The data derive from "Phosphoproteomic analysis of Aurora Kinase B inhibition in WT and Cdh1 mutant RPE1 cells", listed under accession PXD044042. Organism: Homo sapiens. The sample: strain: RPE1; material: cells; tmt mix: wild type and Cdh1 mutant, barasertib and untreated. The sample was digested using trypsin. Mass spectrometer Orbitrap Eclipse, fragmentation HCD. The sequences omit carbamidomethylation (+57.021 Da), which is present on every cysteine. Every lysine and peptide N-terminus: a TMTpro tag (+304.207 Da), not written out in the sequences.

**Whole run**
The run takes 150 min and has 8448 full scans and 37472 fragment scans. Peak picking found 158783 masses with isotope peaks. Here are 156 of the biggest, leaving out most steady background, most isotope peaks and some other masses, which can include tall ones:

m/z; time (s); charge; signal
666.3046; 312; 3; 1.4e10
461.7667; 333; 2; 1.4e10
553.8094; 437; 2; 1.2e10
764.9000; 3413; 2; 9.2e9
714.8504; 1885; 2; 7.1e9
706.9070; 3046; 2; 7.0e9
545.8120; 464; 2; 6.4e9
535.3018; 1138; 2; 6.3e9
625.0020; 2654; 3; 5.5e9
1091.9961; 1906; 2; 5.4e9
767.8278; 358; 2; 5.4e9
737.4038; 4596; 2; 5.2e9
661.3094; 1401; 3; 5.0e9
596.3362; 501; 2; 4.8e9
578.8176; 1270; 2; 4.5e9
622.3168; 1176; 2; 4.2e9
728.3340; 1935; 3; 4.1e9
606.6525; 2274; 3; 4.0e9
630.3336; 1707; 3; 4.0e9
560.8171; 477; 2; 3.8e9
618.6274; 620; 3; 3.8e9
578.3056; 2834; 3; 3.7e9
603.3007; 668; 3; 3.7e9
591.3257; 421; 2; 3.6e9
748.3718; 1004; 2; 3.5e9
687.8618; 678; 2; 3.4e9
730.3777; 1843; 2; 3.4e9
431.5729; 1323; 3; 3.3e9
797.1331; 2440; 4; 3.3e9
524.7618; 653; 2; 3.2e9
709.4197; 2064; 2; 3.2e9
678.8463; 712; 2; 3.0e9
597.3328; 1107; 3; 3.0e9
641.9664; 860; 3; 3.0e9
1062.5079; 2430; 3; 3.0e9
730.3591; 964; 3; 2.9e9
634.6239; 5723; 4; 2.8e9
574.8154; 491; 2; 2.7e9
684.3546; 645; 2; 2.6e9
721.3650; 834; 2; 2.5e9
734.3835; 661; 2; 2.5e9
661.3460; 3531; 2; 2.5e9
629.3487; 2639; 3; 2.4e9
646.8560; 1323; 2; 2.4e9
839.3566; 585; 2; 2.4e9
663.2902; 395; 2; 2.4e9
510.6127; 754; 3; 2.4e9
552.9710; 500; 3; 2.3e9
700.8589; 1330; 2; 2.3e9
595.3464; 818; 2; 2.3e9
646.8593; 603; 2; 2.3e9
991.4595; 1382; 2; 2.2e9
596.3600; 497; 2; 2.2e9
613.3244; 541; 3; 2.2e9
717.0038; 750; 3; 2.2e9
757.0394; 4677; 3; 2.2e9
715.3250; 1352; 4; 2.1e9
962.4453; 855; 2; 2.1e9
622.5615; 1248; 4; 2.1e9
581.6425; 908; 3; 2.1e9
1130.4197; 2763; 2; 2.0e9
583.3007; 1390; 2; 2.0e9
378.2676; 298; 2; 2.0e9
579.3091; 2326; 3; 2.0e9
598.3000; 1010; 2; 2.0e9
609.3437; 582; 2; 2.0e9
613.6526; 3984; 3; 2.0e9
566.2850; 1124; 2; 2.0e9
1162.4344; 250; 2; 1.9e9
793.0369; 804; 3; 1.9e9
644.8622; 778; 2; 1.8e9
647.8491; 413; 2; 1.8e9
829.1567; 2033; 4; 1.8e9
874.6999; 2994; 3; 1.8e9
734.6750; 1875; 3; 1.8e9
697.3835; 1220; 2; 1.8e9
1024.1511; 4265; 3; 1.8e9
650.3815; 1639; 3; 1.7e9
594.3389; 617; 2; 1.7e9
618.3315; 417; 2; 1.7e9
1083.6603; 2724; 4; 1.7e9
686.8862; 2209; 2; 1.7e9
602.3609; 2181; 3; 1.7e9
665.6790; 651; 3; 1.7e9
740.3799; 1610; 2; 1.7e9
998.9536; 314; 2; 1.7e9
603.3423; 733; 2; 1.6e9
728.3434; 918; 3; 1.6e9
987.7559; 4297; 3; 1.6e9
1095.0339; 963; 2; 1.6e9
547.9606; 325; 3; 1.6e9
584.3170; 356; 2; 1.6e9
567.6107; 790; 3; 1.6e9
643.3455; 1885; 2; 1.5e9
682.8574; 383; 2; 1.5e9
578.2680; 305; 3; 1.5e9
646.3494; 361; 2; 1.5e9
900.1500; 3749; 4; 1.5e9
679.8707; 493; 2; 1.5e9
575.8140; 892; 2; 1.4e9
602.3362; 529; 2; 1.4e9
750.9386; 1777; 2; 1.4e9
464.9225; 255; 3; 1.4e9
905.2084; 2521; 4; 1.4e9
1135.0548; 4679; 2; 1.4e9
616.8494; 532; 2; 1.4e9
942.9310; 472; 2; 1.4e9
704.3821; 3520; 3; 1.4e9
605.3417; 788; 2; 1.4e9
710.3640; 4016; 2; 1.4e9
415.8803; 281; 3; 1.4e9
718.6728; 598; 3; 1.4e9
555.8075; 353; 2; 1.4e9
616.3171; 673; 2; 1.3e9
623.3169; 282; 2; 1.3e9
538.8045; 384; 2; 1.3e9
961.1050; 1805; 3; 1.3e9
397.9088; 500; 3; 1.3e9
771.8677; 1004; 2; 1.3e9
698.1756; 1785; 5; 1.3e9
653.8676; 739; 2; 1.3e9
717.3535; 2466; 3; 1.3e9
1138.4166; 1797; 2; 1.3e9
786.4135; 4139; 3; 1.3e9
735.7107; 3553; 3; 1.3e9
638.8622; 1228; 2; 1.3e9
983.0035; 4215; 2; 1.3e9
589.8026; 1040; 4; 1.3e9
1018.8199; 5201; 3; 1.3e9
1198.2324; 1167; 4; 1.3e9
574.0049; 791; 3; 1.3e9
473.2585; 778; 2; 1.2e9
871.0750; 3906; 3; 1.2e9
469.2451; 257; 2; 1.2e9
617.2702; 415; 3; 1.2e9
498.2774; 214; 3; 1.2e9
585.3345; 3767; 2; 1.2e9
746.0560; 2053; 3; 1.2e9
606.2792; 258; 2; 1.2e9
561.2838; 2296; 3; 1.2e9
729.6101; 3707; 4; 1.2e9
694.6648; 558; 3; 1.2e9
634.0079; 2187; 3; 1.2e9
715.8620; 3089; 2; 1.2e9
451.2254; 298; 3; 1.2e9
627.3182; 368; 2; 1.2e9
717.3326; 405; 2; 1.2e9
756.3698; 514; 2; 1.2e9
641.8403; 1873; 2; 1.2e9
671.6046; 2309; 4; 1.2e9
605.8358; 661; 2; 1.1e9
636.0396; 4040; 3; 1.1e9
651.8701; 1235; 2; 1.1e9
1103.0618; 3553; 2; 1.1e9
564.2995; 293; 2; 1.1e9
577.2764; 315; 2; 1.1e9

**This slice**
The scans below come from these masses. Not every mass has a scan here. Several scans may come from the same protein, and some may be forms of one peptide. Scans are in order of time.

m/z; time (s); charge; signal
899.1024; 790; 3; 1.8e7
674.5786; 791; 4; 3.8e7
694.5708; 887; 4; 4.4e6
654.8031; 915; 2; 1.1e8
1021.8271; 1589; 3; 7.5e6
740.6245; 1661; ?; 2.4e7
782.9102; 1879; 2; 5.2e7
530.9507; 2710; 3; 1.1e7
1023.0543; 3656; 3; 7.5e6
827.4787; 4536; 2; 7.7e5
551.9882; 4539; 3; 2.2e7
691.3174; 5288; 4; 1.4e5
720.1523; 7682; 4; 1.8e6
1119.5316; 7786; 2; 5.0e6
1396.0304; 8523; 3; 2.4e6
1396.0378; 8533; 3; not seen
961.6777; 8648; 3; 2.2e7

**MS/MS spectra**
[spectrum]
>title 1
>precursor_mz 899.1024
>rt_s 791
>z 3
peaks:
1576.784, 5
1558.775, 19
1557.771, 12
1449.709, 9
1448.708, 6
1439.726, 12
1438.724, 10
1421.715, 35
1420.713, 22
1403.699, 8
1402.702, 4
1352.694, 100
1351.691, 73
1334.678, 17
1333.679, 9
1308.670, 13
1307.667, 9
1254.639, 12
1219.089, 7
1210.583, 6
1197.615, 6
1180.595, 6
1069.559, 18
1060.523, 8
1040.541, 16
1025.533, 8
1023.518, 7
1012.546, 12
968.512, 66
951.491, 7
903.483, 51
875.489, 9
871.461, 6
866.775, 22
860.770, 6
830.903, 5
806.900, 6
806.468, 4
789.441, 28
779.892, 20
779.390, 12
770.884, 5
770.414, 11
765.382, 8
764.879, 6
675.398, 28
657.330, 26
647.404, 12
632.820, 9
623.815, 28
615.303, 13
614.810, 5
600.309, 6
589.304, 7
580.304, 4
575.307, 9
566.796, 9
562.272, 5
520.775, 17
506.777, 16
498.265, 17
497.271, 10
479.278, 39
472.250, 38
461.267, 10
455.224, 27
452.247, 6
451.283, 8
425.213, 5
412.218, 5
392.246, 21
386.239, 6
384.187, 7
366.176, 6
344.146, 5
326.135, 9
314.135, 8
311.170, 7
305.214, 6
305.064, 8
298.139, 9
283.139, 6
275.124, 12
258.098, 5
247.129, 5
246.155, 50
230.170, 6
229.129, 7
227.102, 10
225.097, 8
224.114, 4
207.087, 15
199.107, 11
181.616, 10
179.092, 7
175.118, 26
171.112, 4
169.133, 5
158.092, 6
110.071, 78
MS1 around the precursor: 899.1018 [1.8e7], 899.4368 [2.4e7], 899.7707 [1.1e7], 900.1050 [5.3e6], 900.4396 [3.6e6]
Proposed sequence: SSPVNNHHS(+79.97)PGQTPTLGQPEAR (99%)
From: Centrosomal protein of 170 kDa (CEP170, Q5SW79) (or a close relative)
Peak annotations:
m/z 175.118: y1
m/z 246.155: y2
m/z 472.250: y4
m/z 600.309: y5
m/z 657.330: y6
m/z 770.414: y7
m/z 871.461: y8
m/z 968.512: y9
m/z 1069.559: y10
m/z 1197.615: y11
m/z 1254.639: y12
m/z 1351.691: y13
m/z 392.246: b1
m/z 479.278: b2
m/z 675.398: b4
m/z 789.441: b5
m/z 903.483: b6
m/z 1040.541: b7
m/z 520.775: b7^2+
m/z 589.304: b8^2+
m/z 158.092: y1-NH3
m/z 229.129: y2-NH3
m/z 455.224: y4-NH3
m/z 951.491: y9-NH3
m/z 1180.595: y11-NH3
m/z 1333.679: y13-H2O
m/z 1334.678: y13-NH3
m/z 1420.713: y14-H3PO4
m/z 1557.771: y15-H3PO4
m/z 779.390: y15-H3PO4^2+
m/z 461.267: b2-H2O
m/z 1023.518: b7-NH3
m/z 580.304: b8-H2O^2+
m/z 623.815: b9-H3PO4^2+
m/z 764.879: b12-H3PO4^2+
m/z 451.283: a2
m/z 647.404: a4
m/z 875.489: a6
m/z 1012.546: a7
m/z 171.112: internal LG
m/z 199.107: internal TP
m/z 227.102: internal PE
m/z 247.129: internal HH-CO
m/z 275.124: internal HH
m/z 283.139: internal PGQ
m/z 298.139: internal PEA
m/z 305.064: internal HS(+79.97)
m/z 311.170: internal PVN
m/z 384.187: internal PGQT
m/z 425.213: internal PVNN
m/z 497.271: internal PTLGQ
m/z 562.272: internal PVNNH
m/z 110.071: imm(H)
m/z 305.214: tag ion
m/z 765.382: b12-H3PO4^2+ isotope
m/z 779.892: y15-H3PO4^2+ isotope
m/z 1352.694: y13 isotope
m/z 1421.715: y14-H3PO4 isotope
m/z 1558.775: y15-H3PO4 isotope

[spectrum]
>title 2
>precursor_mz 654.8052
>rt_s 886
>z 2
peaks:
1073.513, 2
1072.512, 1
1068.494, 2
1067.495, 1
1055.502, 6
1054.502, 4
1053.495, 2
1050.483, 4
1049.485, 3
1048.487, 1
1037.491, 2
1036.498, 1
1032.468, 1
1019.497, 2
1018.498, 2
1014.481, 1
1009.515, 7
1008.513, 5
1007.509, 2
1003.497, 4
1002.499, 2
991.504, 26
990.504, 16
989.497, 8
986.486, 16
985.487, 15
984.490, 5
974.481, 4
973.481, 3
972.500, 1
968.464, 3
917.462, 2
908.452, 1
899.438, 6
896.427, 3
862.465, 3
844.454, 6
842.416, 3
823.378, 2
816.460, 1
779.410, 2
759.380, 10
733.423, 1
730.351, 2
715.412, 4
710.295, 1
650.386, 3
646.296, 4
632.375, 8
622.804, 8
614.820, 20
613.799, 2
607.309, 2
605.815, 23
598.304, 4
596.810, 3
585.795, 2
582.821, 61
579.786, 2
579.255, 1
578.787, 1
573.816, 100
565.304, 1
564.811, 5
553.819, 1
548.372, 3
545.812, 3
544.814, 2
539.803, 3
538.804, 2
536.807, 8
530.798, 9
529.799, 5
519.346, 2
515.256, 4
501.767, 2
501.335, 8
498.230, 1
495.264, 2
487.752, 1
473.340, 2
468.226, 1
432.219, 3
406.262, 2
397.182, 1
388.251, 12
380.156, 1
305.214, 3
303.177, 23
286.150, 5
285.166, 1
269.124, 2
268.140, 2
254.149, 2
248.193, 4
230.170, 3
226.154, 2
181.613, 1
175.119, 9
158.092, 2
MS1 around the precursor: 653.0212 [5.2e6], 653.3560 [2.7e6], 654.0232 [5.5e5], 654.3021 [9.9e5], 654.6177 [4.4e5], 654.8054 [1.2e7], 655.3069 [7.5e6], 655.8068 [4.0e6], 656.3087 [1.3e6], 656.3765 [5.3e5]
Proposed sequence: T(+79.97)LMM(+15.99)EQR (99%)
From: Solute carrier family 12 member 6 (SLC12A6, Q9UHW9) (or a close relative)
Peak annotations:
m/z 175.119: y1
m/z 303.177: y2
m/z 432.219: y3
m/z 579.255: y4
m/z 710.295: y5
m/z 823.378: y6
m/z 730.351: b3
m/z 158.092: y1-NH3
m/z 285.166: y2-H2O
m/z 286.150: y2-NH3
m/z 515.256: y4-CH4SO
m/z 759.380: y6-CH4SO
m/z 501.335: b2-H3PO4
m/z 632.375: b3-H3PO4
m/z 779.410: b4-H3PO4
m/z 908.452: b5-H3PO4
m/z 605.815: precursor-H3PO4^2+
m/z 622.804: precursor-CH4SO^2+
m/z 646.296: precursor-NH3^2+
m/z 305.214: tag ion

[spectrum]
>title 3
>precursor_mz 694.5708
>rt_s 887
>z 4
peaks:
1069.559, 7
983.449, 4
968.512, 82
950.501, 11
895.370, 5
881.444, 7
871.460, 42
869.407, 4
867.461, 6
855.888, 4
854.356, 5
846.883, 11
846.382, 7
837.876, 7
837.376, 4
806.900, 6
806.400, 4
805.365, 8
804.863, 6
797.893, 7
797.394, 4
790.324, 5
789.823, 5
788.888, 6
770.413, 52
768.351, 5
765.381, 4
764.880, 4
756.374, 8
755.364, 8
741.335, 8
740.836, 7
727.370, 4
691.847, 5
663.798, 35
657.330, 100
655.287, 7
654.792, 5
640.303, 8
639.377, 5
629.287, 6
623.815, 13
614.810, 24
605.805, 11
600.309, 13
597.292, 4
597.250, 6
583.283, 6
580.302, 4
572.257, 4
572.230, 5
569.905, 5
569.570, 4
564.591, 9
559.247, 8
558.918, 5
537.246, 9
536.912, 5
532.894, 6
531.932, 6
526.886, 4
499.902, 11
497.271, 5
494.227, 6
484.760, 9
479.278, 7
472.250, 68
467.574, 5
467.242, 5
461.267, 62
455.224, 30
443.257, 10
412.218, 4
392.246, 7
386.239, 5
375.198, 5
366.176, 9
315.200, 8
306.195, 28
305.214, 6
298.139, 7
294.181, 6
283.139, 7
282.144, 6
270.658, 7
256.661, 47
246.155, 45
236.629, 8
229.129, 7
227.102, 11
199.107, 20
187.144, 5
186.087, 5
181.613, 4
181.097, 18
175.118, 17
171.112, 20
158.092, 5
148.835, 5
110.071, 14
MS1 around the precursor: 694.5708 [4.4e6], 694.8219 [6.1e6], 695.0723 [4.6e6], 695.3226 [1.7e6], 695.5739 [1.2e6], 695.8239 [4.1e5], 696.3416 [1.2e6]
Relative to scan 1, the neutral mass is about 79.97 Da heavier. The peaks in common include that scan's y2, y4, y5, y6, y7, y8, y9 and y10. Moved by the same mass, divided by the ion's charge: scan 1's b2 to 559.247, b4 to 755.364, b5 to 869.407, b6 to 983.449, b8^2+ to 629.287.
Proposed sequence: SS(+79.97)PVNNHHS(+79.97)PGQTPTLGQPEAR (98%)
From: Centrosomal protein of 170 kDa (CEP170, Q5SW79) (or a close relative)
Peak annotations:
m/z 175.118: y1
m/z 246.155: y2
m/z 375.198: y3
m/z 472.250: y4
m/z 236.629: y4^2+
m/z 600.309: y5
m/z 657.330: y6
m/z 770.413: y7
m/z 871.460: y8
m/z 968.512: y9
m/z 484.760: y9^2+
m/z 1069.559: y10
m/z 392.246: b1
m/z 559.247: b2
m/z 755.364: b4
m/z 869.407: b5
m/z 983.449: b6
m/z 629.287: b8^2+
m/z 789.823: b11^2+
m/z 526.886: b11^3+
m/z 569.570: b12^3+
m/z 158.092: y1-NH3
m/z 229.129: y2-NH3
m/z 455.224: y4-NH3
m/z 583.283: y5-NH3
m/z 640.303: y6-NH3
m/z 950.501: y9-H2O
m/z 461.267: b2-H3PO4
m/z 580.302: b8-H3PO4^2+
m/z 663.798: b9-H3PO4^2+
m/z 740.836: b11-H3PO4^2+
m/z 804.863: b12-H3PO4^2+
m/z 895.370: b13-H2O^2+
m/z 727.370: a4
m/z 171.112: internal LG
m/z 181.097: internal TP-H2O
m/z 186.087: internal GQ
m/z 199.107: internal TP
m/z 227.102: internal PE
m/z 283.139: internal PGQ
m/z 298.139: internal PEA
m/z 497.271: internal PTLGQ
m/z 110.071: imm(H)
m/z 305.214: tag ion
m/z 569.905: b12^3+ isotope
m/z 741.335: b11-H3PO4^2+ isotope
m/z 790.324: b11^2+ isotope
m/z 805.365: b12-H3PO4^2+ isotope

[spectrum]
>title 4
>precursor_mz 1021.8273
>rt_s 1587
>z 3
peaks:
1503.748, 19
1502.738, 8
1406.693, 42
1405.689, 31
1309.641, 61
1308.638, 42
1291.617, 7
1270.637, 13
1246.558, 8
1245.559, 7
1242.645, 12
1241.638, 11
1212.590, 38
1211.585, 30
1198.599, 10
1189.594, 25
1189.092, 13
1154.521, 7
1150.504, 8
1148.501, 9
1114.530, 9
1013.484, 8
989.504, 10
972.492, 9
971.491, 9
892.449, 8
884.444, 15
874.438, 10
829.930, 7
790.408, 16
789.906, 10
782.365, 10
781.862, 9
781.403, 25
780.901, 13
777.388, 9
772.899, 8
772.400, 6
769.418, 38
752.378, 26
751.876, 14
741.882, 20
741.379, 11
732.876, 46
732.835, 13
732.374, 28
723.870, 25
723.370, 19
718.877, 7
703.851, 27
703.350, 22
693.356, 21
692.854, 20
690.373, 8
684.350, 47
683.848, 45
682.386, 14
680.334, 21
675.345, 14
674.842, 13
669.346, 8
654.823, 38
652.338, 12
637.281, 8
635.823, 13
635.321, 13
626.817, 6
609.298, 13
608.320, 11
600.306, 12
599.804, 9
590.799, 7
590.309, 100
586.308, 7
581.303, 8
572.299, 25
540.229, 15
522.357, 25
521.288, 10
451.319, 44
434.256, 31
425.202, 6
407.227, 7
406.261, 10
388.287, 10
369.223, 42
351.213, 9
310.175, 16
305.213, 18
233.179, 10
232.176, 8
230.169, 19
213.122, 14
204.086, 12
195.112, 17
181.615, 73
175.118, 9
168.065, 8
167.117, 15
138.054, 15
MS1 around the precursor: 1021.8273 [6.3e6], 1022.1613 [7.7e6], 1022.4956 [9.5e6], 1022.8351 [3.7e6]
Proposed sequence: ESS(+79.97)PPREEAPPPPPPTEDSCAK (98%)
From: DNA-binding protein SATB2 (SATB2, Q9UPW6)
Peak annotations:
m/z 451.319: y1
m/z 522.357: y2
m/z 682.386: y3
m/z 769.418: y4
m/z 884.444: y5
m/z 1013.484: y6
m/z 1114.530: y7
m/z 1211.585: y8
m/z 1308.638: y9
m/z 654.823: y9^2+
m/z 1405.689: y10
m/z 703.350: y10^2+
m/z 1502.738: y11
m/z 751.876: y11^2+
m/z 434.256: b1
m/z 521.288: b2
m/z 732.835: b10^2+
m/z 1291.617: y9-NH3
m/z 590.309: b3-H3PO4
m/z 1150.504: b7-NH3
m/z 1198.599: b8-H3PO4
m/z 599.804: b8-H3PO4^2+
m/z 635.321: b9-H3PO4^2+
m/z 683.848: b10-H3PO4^2+
m/z 732.374: b11-H3PO4^2+
m/z 780.901: b12-H3PO4^2+
m/z 406.261: a1
m/z 351.213: internal PPR
m/z 425.202: internal PPTE
m/z 540.229: internal PPTED
m/z 609.298: internal PPREE
m/z 637.281: internal PPPTED
m/z 680.334: internal PPREEA
m/z 305.213: tag ion
m/z 600.306: b8-H3PO4^2+ isotope
m/z 635.823: b9-H3PO4^2+ isotope
m/z 684.350: b10-H3PO4^2+ isotope
m/z 703.851: y10^2+ isotope
m/z 732.876: b11-H3PO4^2+ isotope
m/z 752.378: y11^2+ isotope
m/z 1212.590: y8 isotope
m/z 1309.641: y9 isotope
m/z 1406.693: y10 isotope

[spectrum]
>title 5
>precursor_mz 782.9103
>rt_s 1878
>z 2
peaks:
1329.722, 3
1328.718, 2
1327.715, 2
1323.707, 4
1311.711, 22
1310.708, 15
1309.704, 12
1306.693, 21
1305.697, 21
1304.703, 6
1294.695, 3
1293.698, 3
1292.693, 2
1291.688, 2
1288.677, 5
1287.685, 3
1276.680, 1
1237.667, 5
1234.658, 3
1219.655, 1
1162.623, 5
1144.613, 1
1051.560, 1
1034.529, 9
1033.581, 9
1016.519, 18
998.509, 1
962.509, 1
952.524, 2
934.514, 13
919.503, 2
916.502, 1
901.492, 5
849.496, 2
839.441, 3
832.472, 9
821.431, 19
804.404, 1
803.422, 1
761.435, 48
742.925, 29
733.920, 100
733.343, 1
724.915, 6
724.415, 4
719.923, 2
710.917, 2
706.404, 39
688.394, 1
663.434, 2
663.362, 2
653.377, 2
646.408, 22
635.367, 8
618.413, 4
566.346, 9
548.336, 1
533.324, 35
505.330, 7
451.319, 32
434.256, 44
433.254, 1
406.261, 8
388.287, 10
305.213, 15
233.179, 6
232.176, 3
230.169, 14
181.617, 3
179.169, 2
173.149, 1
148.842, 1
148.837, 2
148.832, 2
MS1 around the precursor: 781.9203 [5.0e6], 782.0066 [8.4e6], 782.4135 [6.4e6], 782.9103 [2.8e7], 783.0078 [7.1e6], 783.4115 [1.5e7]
Proposed sequence: unidentified

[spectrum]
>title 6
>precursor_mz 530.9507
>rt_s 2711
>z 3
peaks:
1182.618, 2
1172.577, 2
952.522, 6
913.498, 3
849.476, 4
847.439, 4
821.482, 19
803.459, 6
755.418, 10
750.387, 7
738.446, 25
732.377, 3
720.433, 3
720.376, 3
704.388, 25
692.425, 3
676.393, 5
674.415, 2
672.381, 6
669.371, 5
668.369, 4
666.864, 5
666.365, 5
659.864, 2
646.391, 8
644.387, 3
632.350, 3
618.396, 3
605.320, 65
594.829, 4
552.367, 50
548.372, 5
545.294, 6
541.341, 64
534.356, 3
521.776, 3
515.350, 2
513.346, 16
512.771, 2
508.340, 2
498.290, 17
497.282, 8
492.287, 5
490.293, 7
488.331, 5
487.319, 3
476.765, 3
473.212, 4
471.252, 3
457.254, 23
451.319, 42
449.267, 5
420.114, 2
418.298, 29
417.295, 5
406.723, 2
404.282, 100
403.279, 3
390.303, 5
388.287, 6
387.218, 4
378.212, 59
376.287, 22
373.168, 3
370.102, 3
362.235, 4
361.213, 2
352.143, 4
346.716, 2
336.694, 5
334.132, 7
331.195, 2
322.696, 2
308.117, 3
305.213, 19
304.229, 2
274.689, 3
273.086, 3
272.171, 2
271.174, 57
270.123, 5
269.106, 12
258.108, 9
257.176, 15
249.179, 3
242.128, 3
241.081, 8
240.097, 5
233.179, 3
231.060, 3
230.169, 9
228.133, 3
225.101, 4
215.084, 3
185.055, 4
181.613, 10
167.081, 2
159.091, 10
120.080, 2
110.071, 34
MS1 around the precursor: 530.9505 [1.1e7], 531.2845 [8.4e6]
Proposed sequence: VHMT(+79.97)WTK (99%)
From: Solute carrier family 12 member 6 (SLC12A6, Q9UHW9)
Peak annotations:
m/z 451.319: y1
m/z 552.367: y2
m/z 738.446: y3
m/z 404.282: b1
m/z 541.341: b2
m/z 271.174: b2^2+
m/z 672.381: b3
m/z 336.694: b3^2+
m/z 534.356: y2-H2O
m/z 720.433: y3-H2O
m/z 361.213: y3-NH3^2+
m/z 821.482: y4-H3PO4
m/z 952.522: y5-H3PO4
m/z 476.765: y5-H3PO4^2+
m/z 545.294: y6-H3PO4^2+
m/z 755.418: b4-H3PO4
m/z 378.212: b4-H3PO4^2+
m/z 471.252: b5-H3PO4^2+
m/z 521.776: b6-H3PO4^2+
m/z 376.287: a1
m/z 513.346: a2
m/z 644.387: a3
m/z 498.290: precursor-H3PO4^3+
m/z 269.106: internal HM
m/z 110.071: imm(H)
m/z 159.091: imm(W)
m/z 305.213: tag ion

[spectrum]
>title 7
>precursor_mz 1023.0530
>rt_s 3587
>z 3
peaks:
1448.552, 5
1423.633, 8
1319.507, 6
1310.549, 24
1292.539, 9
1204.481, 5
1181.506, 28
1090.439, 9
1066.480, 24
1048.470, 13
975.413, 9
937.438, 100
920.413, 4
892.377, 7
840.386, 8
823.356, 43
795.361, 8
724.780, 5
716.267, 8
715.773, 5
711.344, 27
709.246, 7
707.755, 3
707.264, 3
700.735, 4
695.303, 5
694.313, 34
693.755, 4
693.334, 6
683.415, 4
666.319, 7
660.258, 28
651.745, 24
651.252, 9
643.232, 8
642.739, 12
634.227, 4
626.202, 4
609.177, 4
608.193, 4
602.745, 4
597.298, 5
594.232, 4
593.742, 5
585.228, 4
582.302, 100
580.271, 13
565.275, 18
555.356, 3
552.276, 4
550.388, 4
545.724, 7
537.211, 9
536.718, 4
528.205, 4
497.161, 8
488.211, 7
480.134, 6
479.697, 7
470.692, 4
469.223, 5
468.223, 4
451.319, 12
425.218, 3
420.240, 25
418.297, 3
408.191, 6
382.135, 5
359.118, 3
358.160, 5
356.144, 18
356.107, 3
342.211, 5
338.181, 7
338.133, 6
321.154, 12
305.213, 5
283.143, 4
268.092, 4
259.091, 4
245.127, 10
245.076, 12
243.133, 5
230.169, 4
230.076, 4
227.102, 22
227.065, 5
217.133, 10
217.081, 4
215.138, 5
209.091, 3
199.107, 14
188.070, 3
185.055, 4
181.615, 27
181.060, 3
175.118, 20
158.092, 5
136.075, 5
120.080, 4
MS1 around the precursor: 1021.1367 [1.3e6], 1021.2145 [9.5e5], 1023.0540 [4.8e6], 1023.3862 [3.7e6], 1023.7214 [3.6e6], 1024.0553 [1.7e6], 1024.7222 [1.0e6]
Proposed sequence: DCNES(+79.97)T(+79.97)DNDELEDEPEEPFYR (99%)
From: Zinc finger and BTB domain-containing protein 1 (ZBTB1, Q9Y2K1)
Peak annotations:
m/z 175.118: y1
m/z 338.181: y2
m/z 582.302: y4
m/z 711.344: y5
m/z 840.386: y6
m/z 937.438: y7
m/z 469.223: y7^2+
m/z 1066.480: y8
m/z 1181.506: y9
m/z 1310.549: y10
m/z 1423.633: y11
m/z 420.240: b1
m/z 580.271: b2
m/z 694.313: b3
m/z 823.356: b4
m/z 158.092: y1-NH3
m/z 321.154: y2-NH3
m/z 468.223: y3-NH3
m/z 565.275: y4-NH3
m/z 283.143: y4-NH3^2+
m/z 693.334: y5-H2O
m/z 920.413: y7-NH3
m/z 1048.470: y8-H2O
m/z 1292.539: y10-H2O
m/z 892.377: b5-H3PO4
m/z 552.276: a2
m/z 666.319: a3
m/z 795.361: a4
m/z 199.107: internal EP-CO
m/z 209.091: internal EP-H2O
m/z 215.138: internal EL-CO
m/z 217.081: internal DE-CO
m/z 217.133: internal PF-CO
m/z 227.065: internal DE-H2O
m/z 227.102: internal EP
m/z 230.076: internal DN
m/z 243.133: internal EL
m/z 245.076: internal DE
m/z 245.127: internal PF
m/z 259.091: internal EE
m/z 338.133: internal EPE-H2O
m/z 356.144: internal EPE
m/z 358.160: internal DEL
m/z 359.118: internal NDE
m/z 408.191: internal PFY
m/z 120.080: imm(F)
m/z 136.075: imm(Y)
m/z 305.213: tag ion

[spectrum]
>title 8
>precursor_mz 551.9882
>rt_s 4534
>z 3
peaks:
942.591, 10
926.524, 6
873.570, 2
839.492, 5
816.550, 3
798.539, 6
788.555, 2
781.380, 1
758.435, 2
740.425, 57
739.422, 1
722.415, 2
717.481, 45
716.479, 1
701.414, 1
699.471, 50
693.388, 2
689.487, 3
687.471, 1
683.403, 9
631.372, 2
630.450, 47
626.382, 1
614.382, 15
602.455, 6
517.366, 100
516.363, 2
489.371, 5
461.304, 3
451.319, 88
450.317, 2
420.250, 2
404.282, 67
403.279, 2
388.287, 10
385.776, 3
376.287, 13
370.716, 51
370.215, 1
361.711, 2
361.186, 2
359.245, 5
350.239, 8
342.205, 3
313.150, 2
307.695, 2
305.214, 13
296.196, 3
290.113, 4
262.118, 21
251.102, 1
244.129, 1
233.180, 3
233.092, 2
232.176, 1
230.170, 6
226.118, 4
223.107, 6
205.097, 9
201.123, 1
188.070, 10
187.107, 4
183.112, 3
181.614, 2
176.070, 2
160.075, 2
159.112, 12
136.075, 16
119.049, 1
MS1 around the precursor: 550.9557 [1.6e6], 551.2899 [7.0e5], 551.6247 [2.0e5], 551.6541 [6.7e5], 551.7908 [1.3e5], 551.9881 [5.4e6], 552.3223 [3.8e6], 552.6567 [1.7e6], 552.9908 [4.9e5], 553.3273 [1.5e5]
Proposed sequence: VLISVGS(+79.97)YK (99%)
From: Guanine nucleotide exchange protein SMCR8 (SMCR8, Q8TEV9)
Peak annotations:
m/z 451.319: y1
m/z 614.382: y2
m/z 307.695: y2^2+
m/z 781.380: y3
m/z 404.282: b1
m/z 517.366: b2
m/z 630.450: b3
m/z 717.481: b4
m/z 816.550: b5
m/z 873.570: b6
m/z 683.403: y3-H3PO4
m/z 342.205: y3-H3PO4^2+
m/z 740.425: y4-H3PO4
m/z 370.716: y4-H3PO4^2+
m/z 839.492: y5-H3PO4
m/z 420.250: y5-H3PO4^2+
m/z 926.524: y6-H3PO4
m/z 699.471: b4-H2O
m/z 798.539: b5-H2O
m/z 942.591: b7-H3PO4
m/z 376.287: a1
m/z 489.371: a2
m/z 602.455: a3
m/z 689.487: a4
m/z 788.555: a5
m/z 159.112: internal SV-CO
m/z 183.112: internal IS-H2O
m/z 187.107: internal SV
m/z 201.123: internal IS
m/z 226.118: internal SVG-H2O
m/z 244.129: internal SVG
m/z 136.075: imm(Y)
m/z 305.214: tag ion

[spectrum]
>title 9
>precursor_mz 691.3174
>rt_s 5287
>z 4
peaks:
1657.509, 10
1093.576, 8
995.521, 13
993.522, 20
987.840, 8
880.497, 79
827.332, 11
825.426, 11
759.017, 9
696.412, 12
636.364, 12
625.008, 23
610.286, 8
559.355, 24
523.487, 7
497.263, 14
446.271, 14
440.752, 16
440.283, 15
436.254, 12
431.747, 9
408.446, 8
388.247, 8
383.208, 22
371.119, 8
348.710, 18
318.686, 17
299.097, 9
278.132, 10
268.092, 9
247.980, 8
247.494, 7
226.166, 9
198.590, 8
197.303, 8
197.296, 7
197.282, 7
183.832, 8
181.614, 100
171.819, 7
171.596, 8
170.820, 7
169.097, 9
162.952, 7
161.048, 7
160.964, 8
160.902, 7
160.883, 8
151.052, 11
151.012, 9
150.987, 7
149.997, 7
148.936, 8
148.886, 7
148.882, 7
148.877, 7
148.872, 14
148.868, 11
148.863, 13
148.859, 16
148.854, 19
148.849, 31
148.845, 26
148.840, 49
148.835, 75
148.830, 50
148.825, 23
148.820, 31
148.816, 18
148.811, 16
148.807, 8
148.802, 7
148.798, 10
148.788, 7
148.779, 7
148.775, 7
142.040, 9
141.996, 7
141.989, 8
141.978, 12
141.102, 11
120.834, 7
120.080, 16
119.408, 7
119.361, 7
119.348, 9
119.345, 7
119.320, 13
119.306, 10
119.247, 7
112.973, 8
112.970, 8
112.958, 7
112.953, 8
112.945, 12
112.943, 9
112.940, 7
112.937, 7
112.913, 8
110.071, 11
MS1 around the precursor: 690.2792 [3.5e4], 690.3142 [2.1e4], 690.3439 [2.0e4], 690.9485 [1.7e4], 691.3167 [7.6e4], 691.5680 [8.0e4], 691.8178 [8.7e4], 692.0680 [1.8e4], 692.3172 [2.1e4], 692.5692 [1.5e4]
Proposed sequence: DNSCEGFPAY(+79.97)ELDPSHLLASR (75%) or DNS(+79.97)CEGFPAYELDPSHLLASR (15%)
From: Guanine nucleotide exchange protein SMCR8 (SMCR8, Q8TEV9)
Peak annotations under the best match:
m/z 446.271: y4
m/z 559.355: y5
m/z 696.412: y6
m/z 348.710: y6^2+
m/z 880.497: y8
m/z 440.752: y8^2+
m/z 995.521: y9
m/z 431.747: y8-H2O^2+
m/z 110.071: imm(H)
m/z 120.080: imm(F)

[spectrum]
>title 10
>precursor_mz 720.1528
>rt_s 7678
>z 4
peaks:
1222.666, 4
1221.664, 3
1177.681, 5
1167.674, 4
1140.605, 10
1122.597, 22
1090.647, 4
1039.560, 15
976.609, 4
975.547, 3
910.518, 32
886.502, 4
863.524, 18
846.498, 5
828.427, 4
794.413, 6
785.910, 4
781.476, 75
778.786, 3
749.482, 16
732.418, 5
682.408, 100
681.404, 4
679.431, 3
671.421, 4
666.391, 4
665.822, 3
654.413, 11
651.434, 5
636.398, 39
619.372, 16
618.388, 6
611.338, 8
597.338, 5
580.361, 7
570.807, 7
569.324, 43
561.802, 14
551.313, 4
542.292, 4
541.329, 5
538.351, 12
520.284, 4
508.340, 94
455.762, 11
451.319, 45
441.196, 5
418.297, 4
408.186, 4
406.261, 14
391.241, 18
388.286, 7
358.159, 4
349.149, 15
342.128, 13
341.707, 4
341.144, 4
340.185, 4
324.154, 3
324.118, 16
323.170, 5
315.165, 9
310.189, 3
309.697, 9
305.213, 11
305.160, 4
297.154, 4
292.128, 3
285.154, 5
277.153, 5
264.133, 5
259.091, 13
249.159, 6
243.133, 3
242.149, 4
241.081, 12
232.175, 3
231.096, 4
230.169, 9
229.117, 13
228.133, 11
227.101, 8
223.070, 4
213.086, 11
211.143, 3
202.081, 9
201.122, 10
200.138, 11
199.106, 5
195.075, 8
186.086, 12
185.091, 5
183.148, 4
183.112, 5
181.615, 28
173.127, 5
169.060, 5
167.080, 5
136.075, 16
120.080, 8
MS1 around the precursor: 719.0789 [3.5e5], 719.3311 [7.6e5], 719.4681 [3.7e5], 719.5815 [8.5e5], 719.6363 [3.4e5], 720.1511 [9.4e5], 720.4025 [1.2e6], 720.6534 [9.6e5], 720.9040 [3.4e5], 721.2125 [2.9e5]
Proposed sequence: TYIVEETVGQYLSNINLQGK (99%)
From: Protein odr-4 homolog (ODR4, Q5SWX8)
Peak annotations:
m/z 451.319: y1
m/z 508.340: y2
m/z 636.398: y3
m/z 749.482: y4
m/z 863.524: y5
m/z 976.609: y6
m/z 1090.647: y7
m/z 1177.681: y8
m/z 406.261: b1
m/z 569.324: b2
m/z 682.408: b3
m/z 781.476: b4
m/z 910.518: b5
m/z 1039.560: b6
m/z 1140.605: b7
m/z 618.388: y3-H2O
m/z 619.372: y3-NH3
m/z 310.189: y3-NH3^2+
m/z 846.498: y5-NH3
m/z 551.313: b2-H2O
m/z 1122.597: b7-H2O
m/z 1221.664: b8-H2O
m/z 541.329: a2
m/z 654.413: a3
m/z 173.127: internal TV-CO
m/z 183.112: internal TV-H2O
m/z 186.086: internal GQ
m/z 200.138: internal NI-CO
m/z 201.122: internal TV
m/z 202.081: internal SN
m/z 213.086: internal ET-H2O
m/z 228.133: internal NI
m/z 229.117: internal VE
m/z 231.096: internal ET
m/z 241.081: internal EE-H2O
m/z 242.149: internal LQ
m/z 249.159: internal YI-CO
m/z 259.091: internal EE
m/z 264.133: internal QY-CO
m/z 277.153: internal YI
m/z 285.154: internal VGQ
m/z 292.128: internal QY
m/z 297.154: internal LSN-H2O
m/z 315.165: internal LSN
m/z 349.149: internal GQY
m/z 358.159: internal VEE
m/z 136.075: imm(Y)
m/z 305.213: tag ion
m/z 1222.666: b8-H2O isotope

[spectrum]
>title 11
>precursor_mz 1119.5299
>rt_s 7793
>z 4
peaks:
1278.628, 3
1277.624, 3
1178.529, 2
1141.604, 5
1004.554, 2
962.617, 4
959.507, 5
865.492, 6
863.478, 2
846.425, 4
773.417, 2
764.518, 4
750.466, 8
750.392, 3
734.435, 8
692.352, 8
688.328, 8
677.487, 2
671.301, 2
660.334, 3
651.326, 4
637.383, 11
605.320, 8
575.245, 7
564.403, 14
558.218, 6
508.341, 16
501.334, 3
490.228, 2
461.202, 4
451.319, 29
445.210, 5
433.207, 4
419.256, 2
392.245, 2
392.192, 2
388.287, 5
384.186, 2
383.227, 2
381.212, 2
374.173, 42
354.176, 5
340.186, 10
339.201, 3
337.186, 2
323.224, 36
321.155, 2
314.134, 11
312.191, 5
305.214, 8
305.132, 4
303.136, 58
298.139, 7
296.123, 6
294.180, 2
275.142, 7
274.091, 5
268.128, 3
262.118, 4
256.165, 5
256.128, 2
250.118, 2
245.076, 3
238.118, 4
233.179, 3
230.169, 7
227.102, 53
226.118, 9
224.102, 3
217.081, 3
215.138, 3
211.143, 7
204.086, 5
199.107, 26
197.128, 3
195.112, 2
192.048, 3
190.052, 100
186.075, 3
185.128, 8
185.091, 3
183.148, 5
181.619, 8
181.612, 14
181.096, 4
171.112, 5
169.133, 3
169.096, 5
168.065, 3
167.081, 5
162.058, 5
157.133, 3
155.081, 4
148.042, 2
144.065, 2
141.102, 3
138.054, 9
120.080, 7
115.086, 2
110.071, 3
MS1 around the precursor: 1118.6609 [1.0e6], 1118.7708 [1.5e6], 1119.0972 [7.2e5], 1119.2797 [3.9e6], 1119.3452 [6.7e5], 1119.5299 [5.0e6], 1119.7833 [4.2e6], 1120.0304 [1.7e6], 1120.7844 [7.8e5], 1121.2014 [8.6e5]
Proposed sequence: unknown

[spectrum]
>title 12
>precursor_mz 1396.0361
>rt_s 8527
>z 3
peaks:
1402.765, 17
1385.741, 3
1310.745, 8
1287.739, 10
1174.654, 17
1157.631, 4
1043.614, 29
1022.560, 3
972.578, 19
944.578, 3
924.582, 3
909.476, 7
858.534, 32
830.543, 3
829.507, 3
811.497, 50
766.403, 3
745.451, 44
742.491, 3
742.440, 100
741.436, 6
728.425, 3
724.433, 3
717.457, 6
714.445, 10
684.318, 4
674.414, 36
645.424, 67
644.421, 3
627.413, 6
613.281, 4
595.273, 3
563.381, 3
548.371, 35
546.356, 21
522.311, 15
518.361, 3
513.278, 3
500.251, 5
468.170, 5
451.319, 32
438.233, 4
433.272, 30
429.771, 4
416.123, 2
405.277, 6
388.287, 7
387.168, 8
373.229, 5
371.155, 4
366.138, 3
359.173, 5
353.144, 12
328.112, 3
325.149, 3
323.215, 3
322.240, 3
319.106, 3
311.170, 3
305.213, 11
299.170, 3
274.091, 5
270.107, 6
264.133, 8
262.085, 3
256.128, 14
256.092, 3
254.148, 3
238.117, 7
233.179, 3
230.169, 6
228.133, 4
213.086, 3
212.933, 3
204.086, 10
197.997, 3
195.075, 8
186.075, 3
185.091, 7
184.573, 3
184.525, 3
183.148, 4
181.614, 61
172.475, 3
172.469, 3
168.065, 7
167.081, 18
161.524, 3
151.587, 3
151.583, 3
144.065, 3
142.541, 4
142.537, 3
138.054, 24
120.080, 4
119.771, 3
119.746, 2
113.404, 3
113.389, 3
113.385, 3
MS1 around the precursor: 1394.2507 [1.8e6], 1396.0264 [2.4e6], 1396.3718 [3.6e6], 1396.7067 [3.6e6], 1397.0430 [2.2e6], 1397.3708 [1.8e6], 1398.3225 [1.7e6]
Proposed sequence: QLQAINAMIDPDGTLEALNNM(+15.99)GFPSAMLPS(+79.97)PPK (90%) or QLQAINAMIDPDGTLEALNNMGFPSAM(+15.99)LPS(+79.97)PPK (5%)
From: Centrosomal protein of 170 kDa (CEP170, Q5SW79) (or a close relative)
Peak annotations under the best match:
m/z 451.319: y1
m/z 548.371: y2
m/z 645.424: y3
m/z 323.215: y3^2+
m/z 909.476: y5
m/z 1022.560: y6
m/z 433.272: b1
m/z 546.356: b2
m/z 674.414: b3
m/z 745.451: b4
m/z 858.534: b5
m/z 972.578: b6
m/z 1043.614: b7
m/z 1174.654: b8
m/z 1287.739: b9
m/z 1402.765: b10
m/z 627.413: y3-H2O
m/z 714.445: y4-H3PO4
m/z 811.497: y5-H3PO4
m/z 924.582: y6-H3PO4
m/z 1310.745: y10-H3PO4
m/z 728.425: b4-NH3
m/z 1157.631: b8-NH3
m/z 1385.741: b10-NH3
m/z 405.277: a1
m/z 518.361: a2
m/z 717.457: a4
m/z 830.543: a5
m/z 944.578: a6
m/z 167.081: internal PS-H2O
m/z 185.091: internal PS
m/z 213.086: internal DP
m/z 228.133: internal IN
m/z 238.117: internal PSA-H2O
m/z 256.128: internal PSA
m/z 262.085: internal NM(+15.99)
m/z 270.107: internal PDG
m/z 299.170: internal AIN
m/z 319.106: internal NM(+15.99)G
m/z 328.112: internal DPD
m/z 371.155: internal PDGT
m/z 387.168: internal PSAM
m/z 500.251: internal PSAML
m/z 613.281: internal PDGTLE
m/z 120.080: imm(F)
m/z 305.213: tag ion

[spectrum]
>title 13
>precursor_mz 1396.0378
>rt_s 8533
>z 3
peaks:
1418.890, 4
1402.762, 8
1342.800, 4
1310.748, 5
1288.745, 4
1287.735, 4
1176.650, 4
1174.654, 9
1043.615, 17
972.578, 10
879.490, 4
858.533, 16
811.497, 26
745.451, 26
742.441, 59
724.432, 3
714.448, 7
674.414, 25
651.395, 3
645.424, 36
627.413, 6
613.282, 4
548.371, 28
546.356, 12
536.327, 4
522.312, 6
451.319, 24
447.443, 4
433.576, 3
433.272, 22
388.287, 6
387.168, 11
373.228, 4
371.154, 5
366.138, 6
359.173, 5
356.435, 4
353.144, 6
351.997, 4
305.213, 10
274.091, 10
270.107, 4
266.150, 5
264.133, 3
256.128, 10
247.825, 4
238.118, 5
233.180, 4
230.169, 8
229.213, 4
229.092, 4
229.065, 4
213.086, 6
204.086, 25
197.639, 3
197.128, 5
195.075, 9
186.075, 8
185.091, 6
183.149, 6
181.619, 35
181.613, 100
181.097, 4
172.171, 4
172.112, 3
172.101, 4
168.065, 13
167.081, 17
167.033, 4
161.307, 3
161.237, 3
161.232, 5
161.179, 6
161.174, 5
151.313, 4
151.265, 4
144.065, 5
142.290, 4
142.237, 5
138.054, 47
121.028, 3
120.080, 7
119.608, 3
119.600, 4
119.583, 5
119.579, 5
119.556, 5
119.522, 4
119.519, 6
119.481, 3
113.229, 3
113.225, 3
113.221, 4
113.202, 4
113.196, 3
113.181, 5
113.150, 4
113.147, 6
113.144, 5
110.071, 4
Same precursor as scan 12 and at about the same time. Recurring here: that scan's b6, b7, b8, b9, b10, y1, y2 and y3.
Proposed sequence: QLQAINAMIDPDGTLEALNNM(+15.99)GFPSAMLPS(+79.97)PPK (98%)
From: Centrosomal protein of 170 kDa (CEP170, Q5SW79) (or a close relative)
Peak annotations:
m/z 451.319: y1
m/z 548.371: y2
m/z 645.424: y3
m/z 433.272: b1
m/z 546.356: b2
m/z 674.414: b3
m/z 745.451: b4
m/z 858.533: b5
m/z 972.578: b6
m/z 1043.615: b7
m/z 1174.654: b8
m/z 1287.735: b9
m/z 1402.762: b10
m/z 627.413: y3-H2O
m/z 714.448: y4-H3PO4
m/z 811.497: y5-H3PO4
m/z 1310.748: y10-H3PO4
m/z 238.118: internal PSA-H2O
m/z 256.128: internal PSA
m/z 270.107: internal PDG
m/z 371.154: internal PDGT
m/z 387.168: internal PSAM
m/z 613.282: internal PDGTLE
m/z 120.080: imm(F)
m/z 305.213: tag ion
m/z 1288.745: b9 isotope

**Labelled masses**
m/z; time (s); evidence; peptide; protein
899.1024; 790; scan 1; SSPVNNHHS(+79.97)PGQTPTLGQPEAR; CEP170 (or a close relative)
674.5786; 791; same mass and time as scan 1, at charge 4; SSPVNNHHS(+79.97)PGQTPTLGQPEAR; CEP170 (or a close relative)
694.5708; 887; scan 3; SS(+79.97)PVNNHHS(+79.97)PGQTPTLGQPEAR; CEP170 (or a close relative)
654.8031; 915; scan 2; T(+79.97)LMM(+15.99)EQR; SLC12A6 (or a close relative)
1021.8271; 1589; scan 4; ESS(+79.97)PPREEAPPPPPPTEDSCAK; SATB2
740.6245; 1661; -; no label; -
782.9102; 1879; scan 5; no label; -
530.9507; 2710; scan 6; VHMT(+79.97)WTK; SLC12A6
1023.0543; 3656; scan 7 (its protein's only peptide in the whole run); DCNES(+79.97)T(+79.97)DNDELEDEPEEPFYR; ZBTB1 (rests on one peptide)
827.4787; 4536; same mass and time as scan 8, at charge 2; VLISVGS(+79.97)YK; SMCR8
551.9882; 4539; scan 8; VLISVGS(+79.97)YK; SMCR8
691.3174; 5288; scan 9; DNSCEGFPAY(+79.97)ELDPSHLLASR (site uncertain); SMCR8
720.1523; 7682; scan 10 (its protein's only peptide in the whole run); TYIVEETVGQYLSNINLQGK; ODR4 (rests on one peptide)
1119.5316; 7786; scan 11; no label; -
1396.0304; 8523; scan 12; QLQAINAMIDPDGTLEALNNM(+15.99)GFPSAMLPS(+79.97)PPK (site uncertain); CEP170 (or a close relative)
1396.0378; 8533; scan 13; QLQAINAMIDPDGTLEALNNM(+15.99)GFPSAMLPS(+79.97)PPK; CEP170 (or a close relative)
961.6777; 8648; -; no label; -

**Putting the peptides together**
- Scans 1, 3, 12 and 13: 2 peptides of Centrosomal protein of 170 kDa (CEP170, Q5SW79). These scans cover residues 1486-1518 and 1521-1542 of its 1584 residues. Each could also come from a close relative.
- Scans 2 and 6: 2 peptides of Solute carrier family 12 member 6 (SLC12A6, Q9UHW9). These scans cover residues 991-997 and 1045-1051 of its 1150 residues. 1 of the peptides could also come from a close relative.
- Scans 8 and 9: 2 peptides of Guanine nucleotide exchange protein SMCR8 (SMCR8, Q8TEV9). These scans cover residues 411-419 and 641-661 of its 937 residues.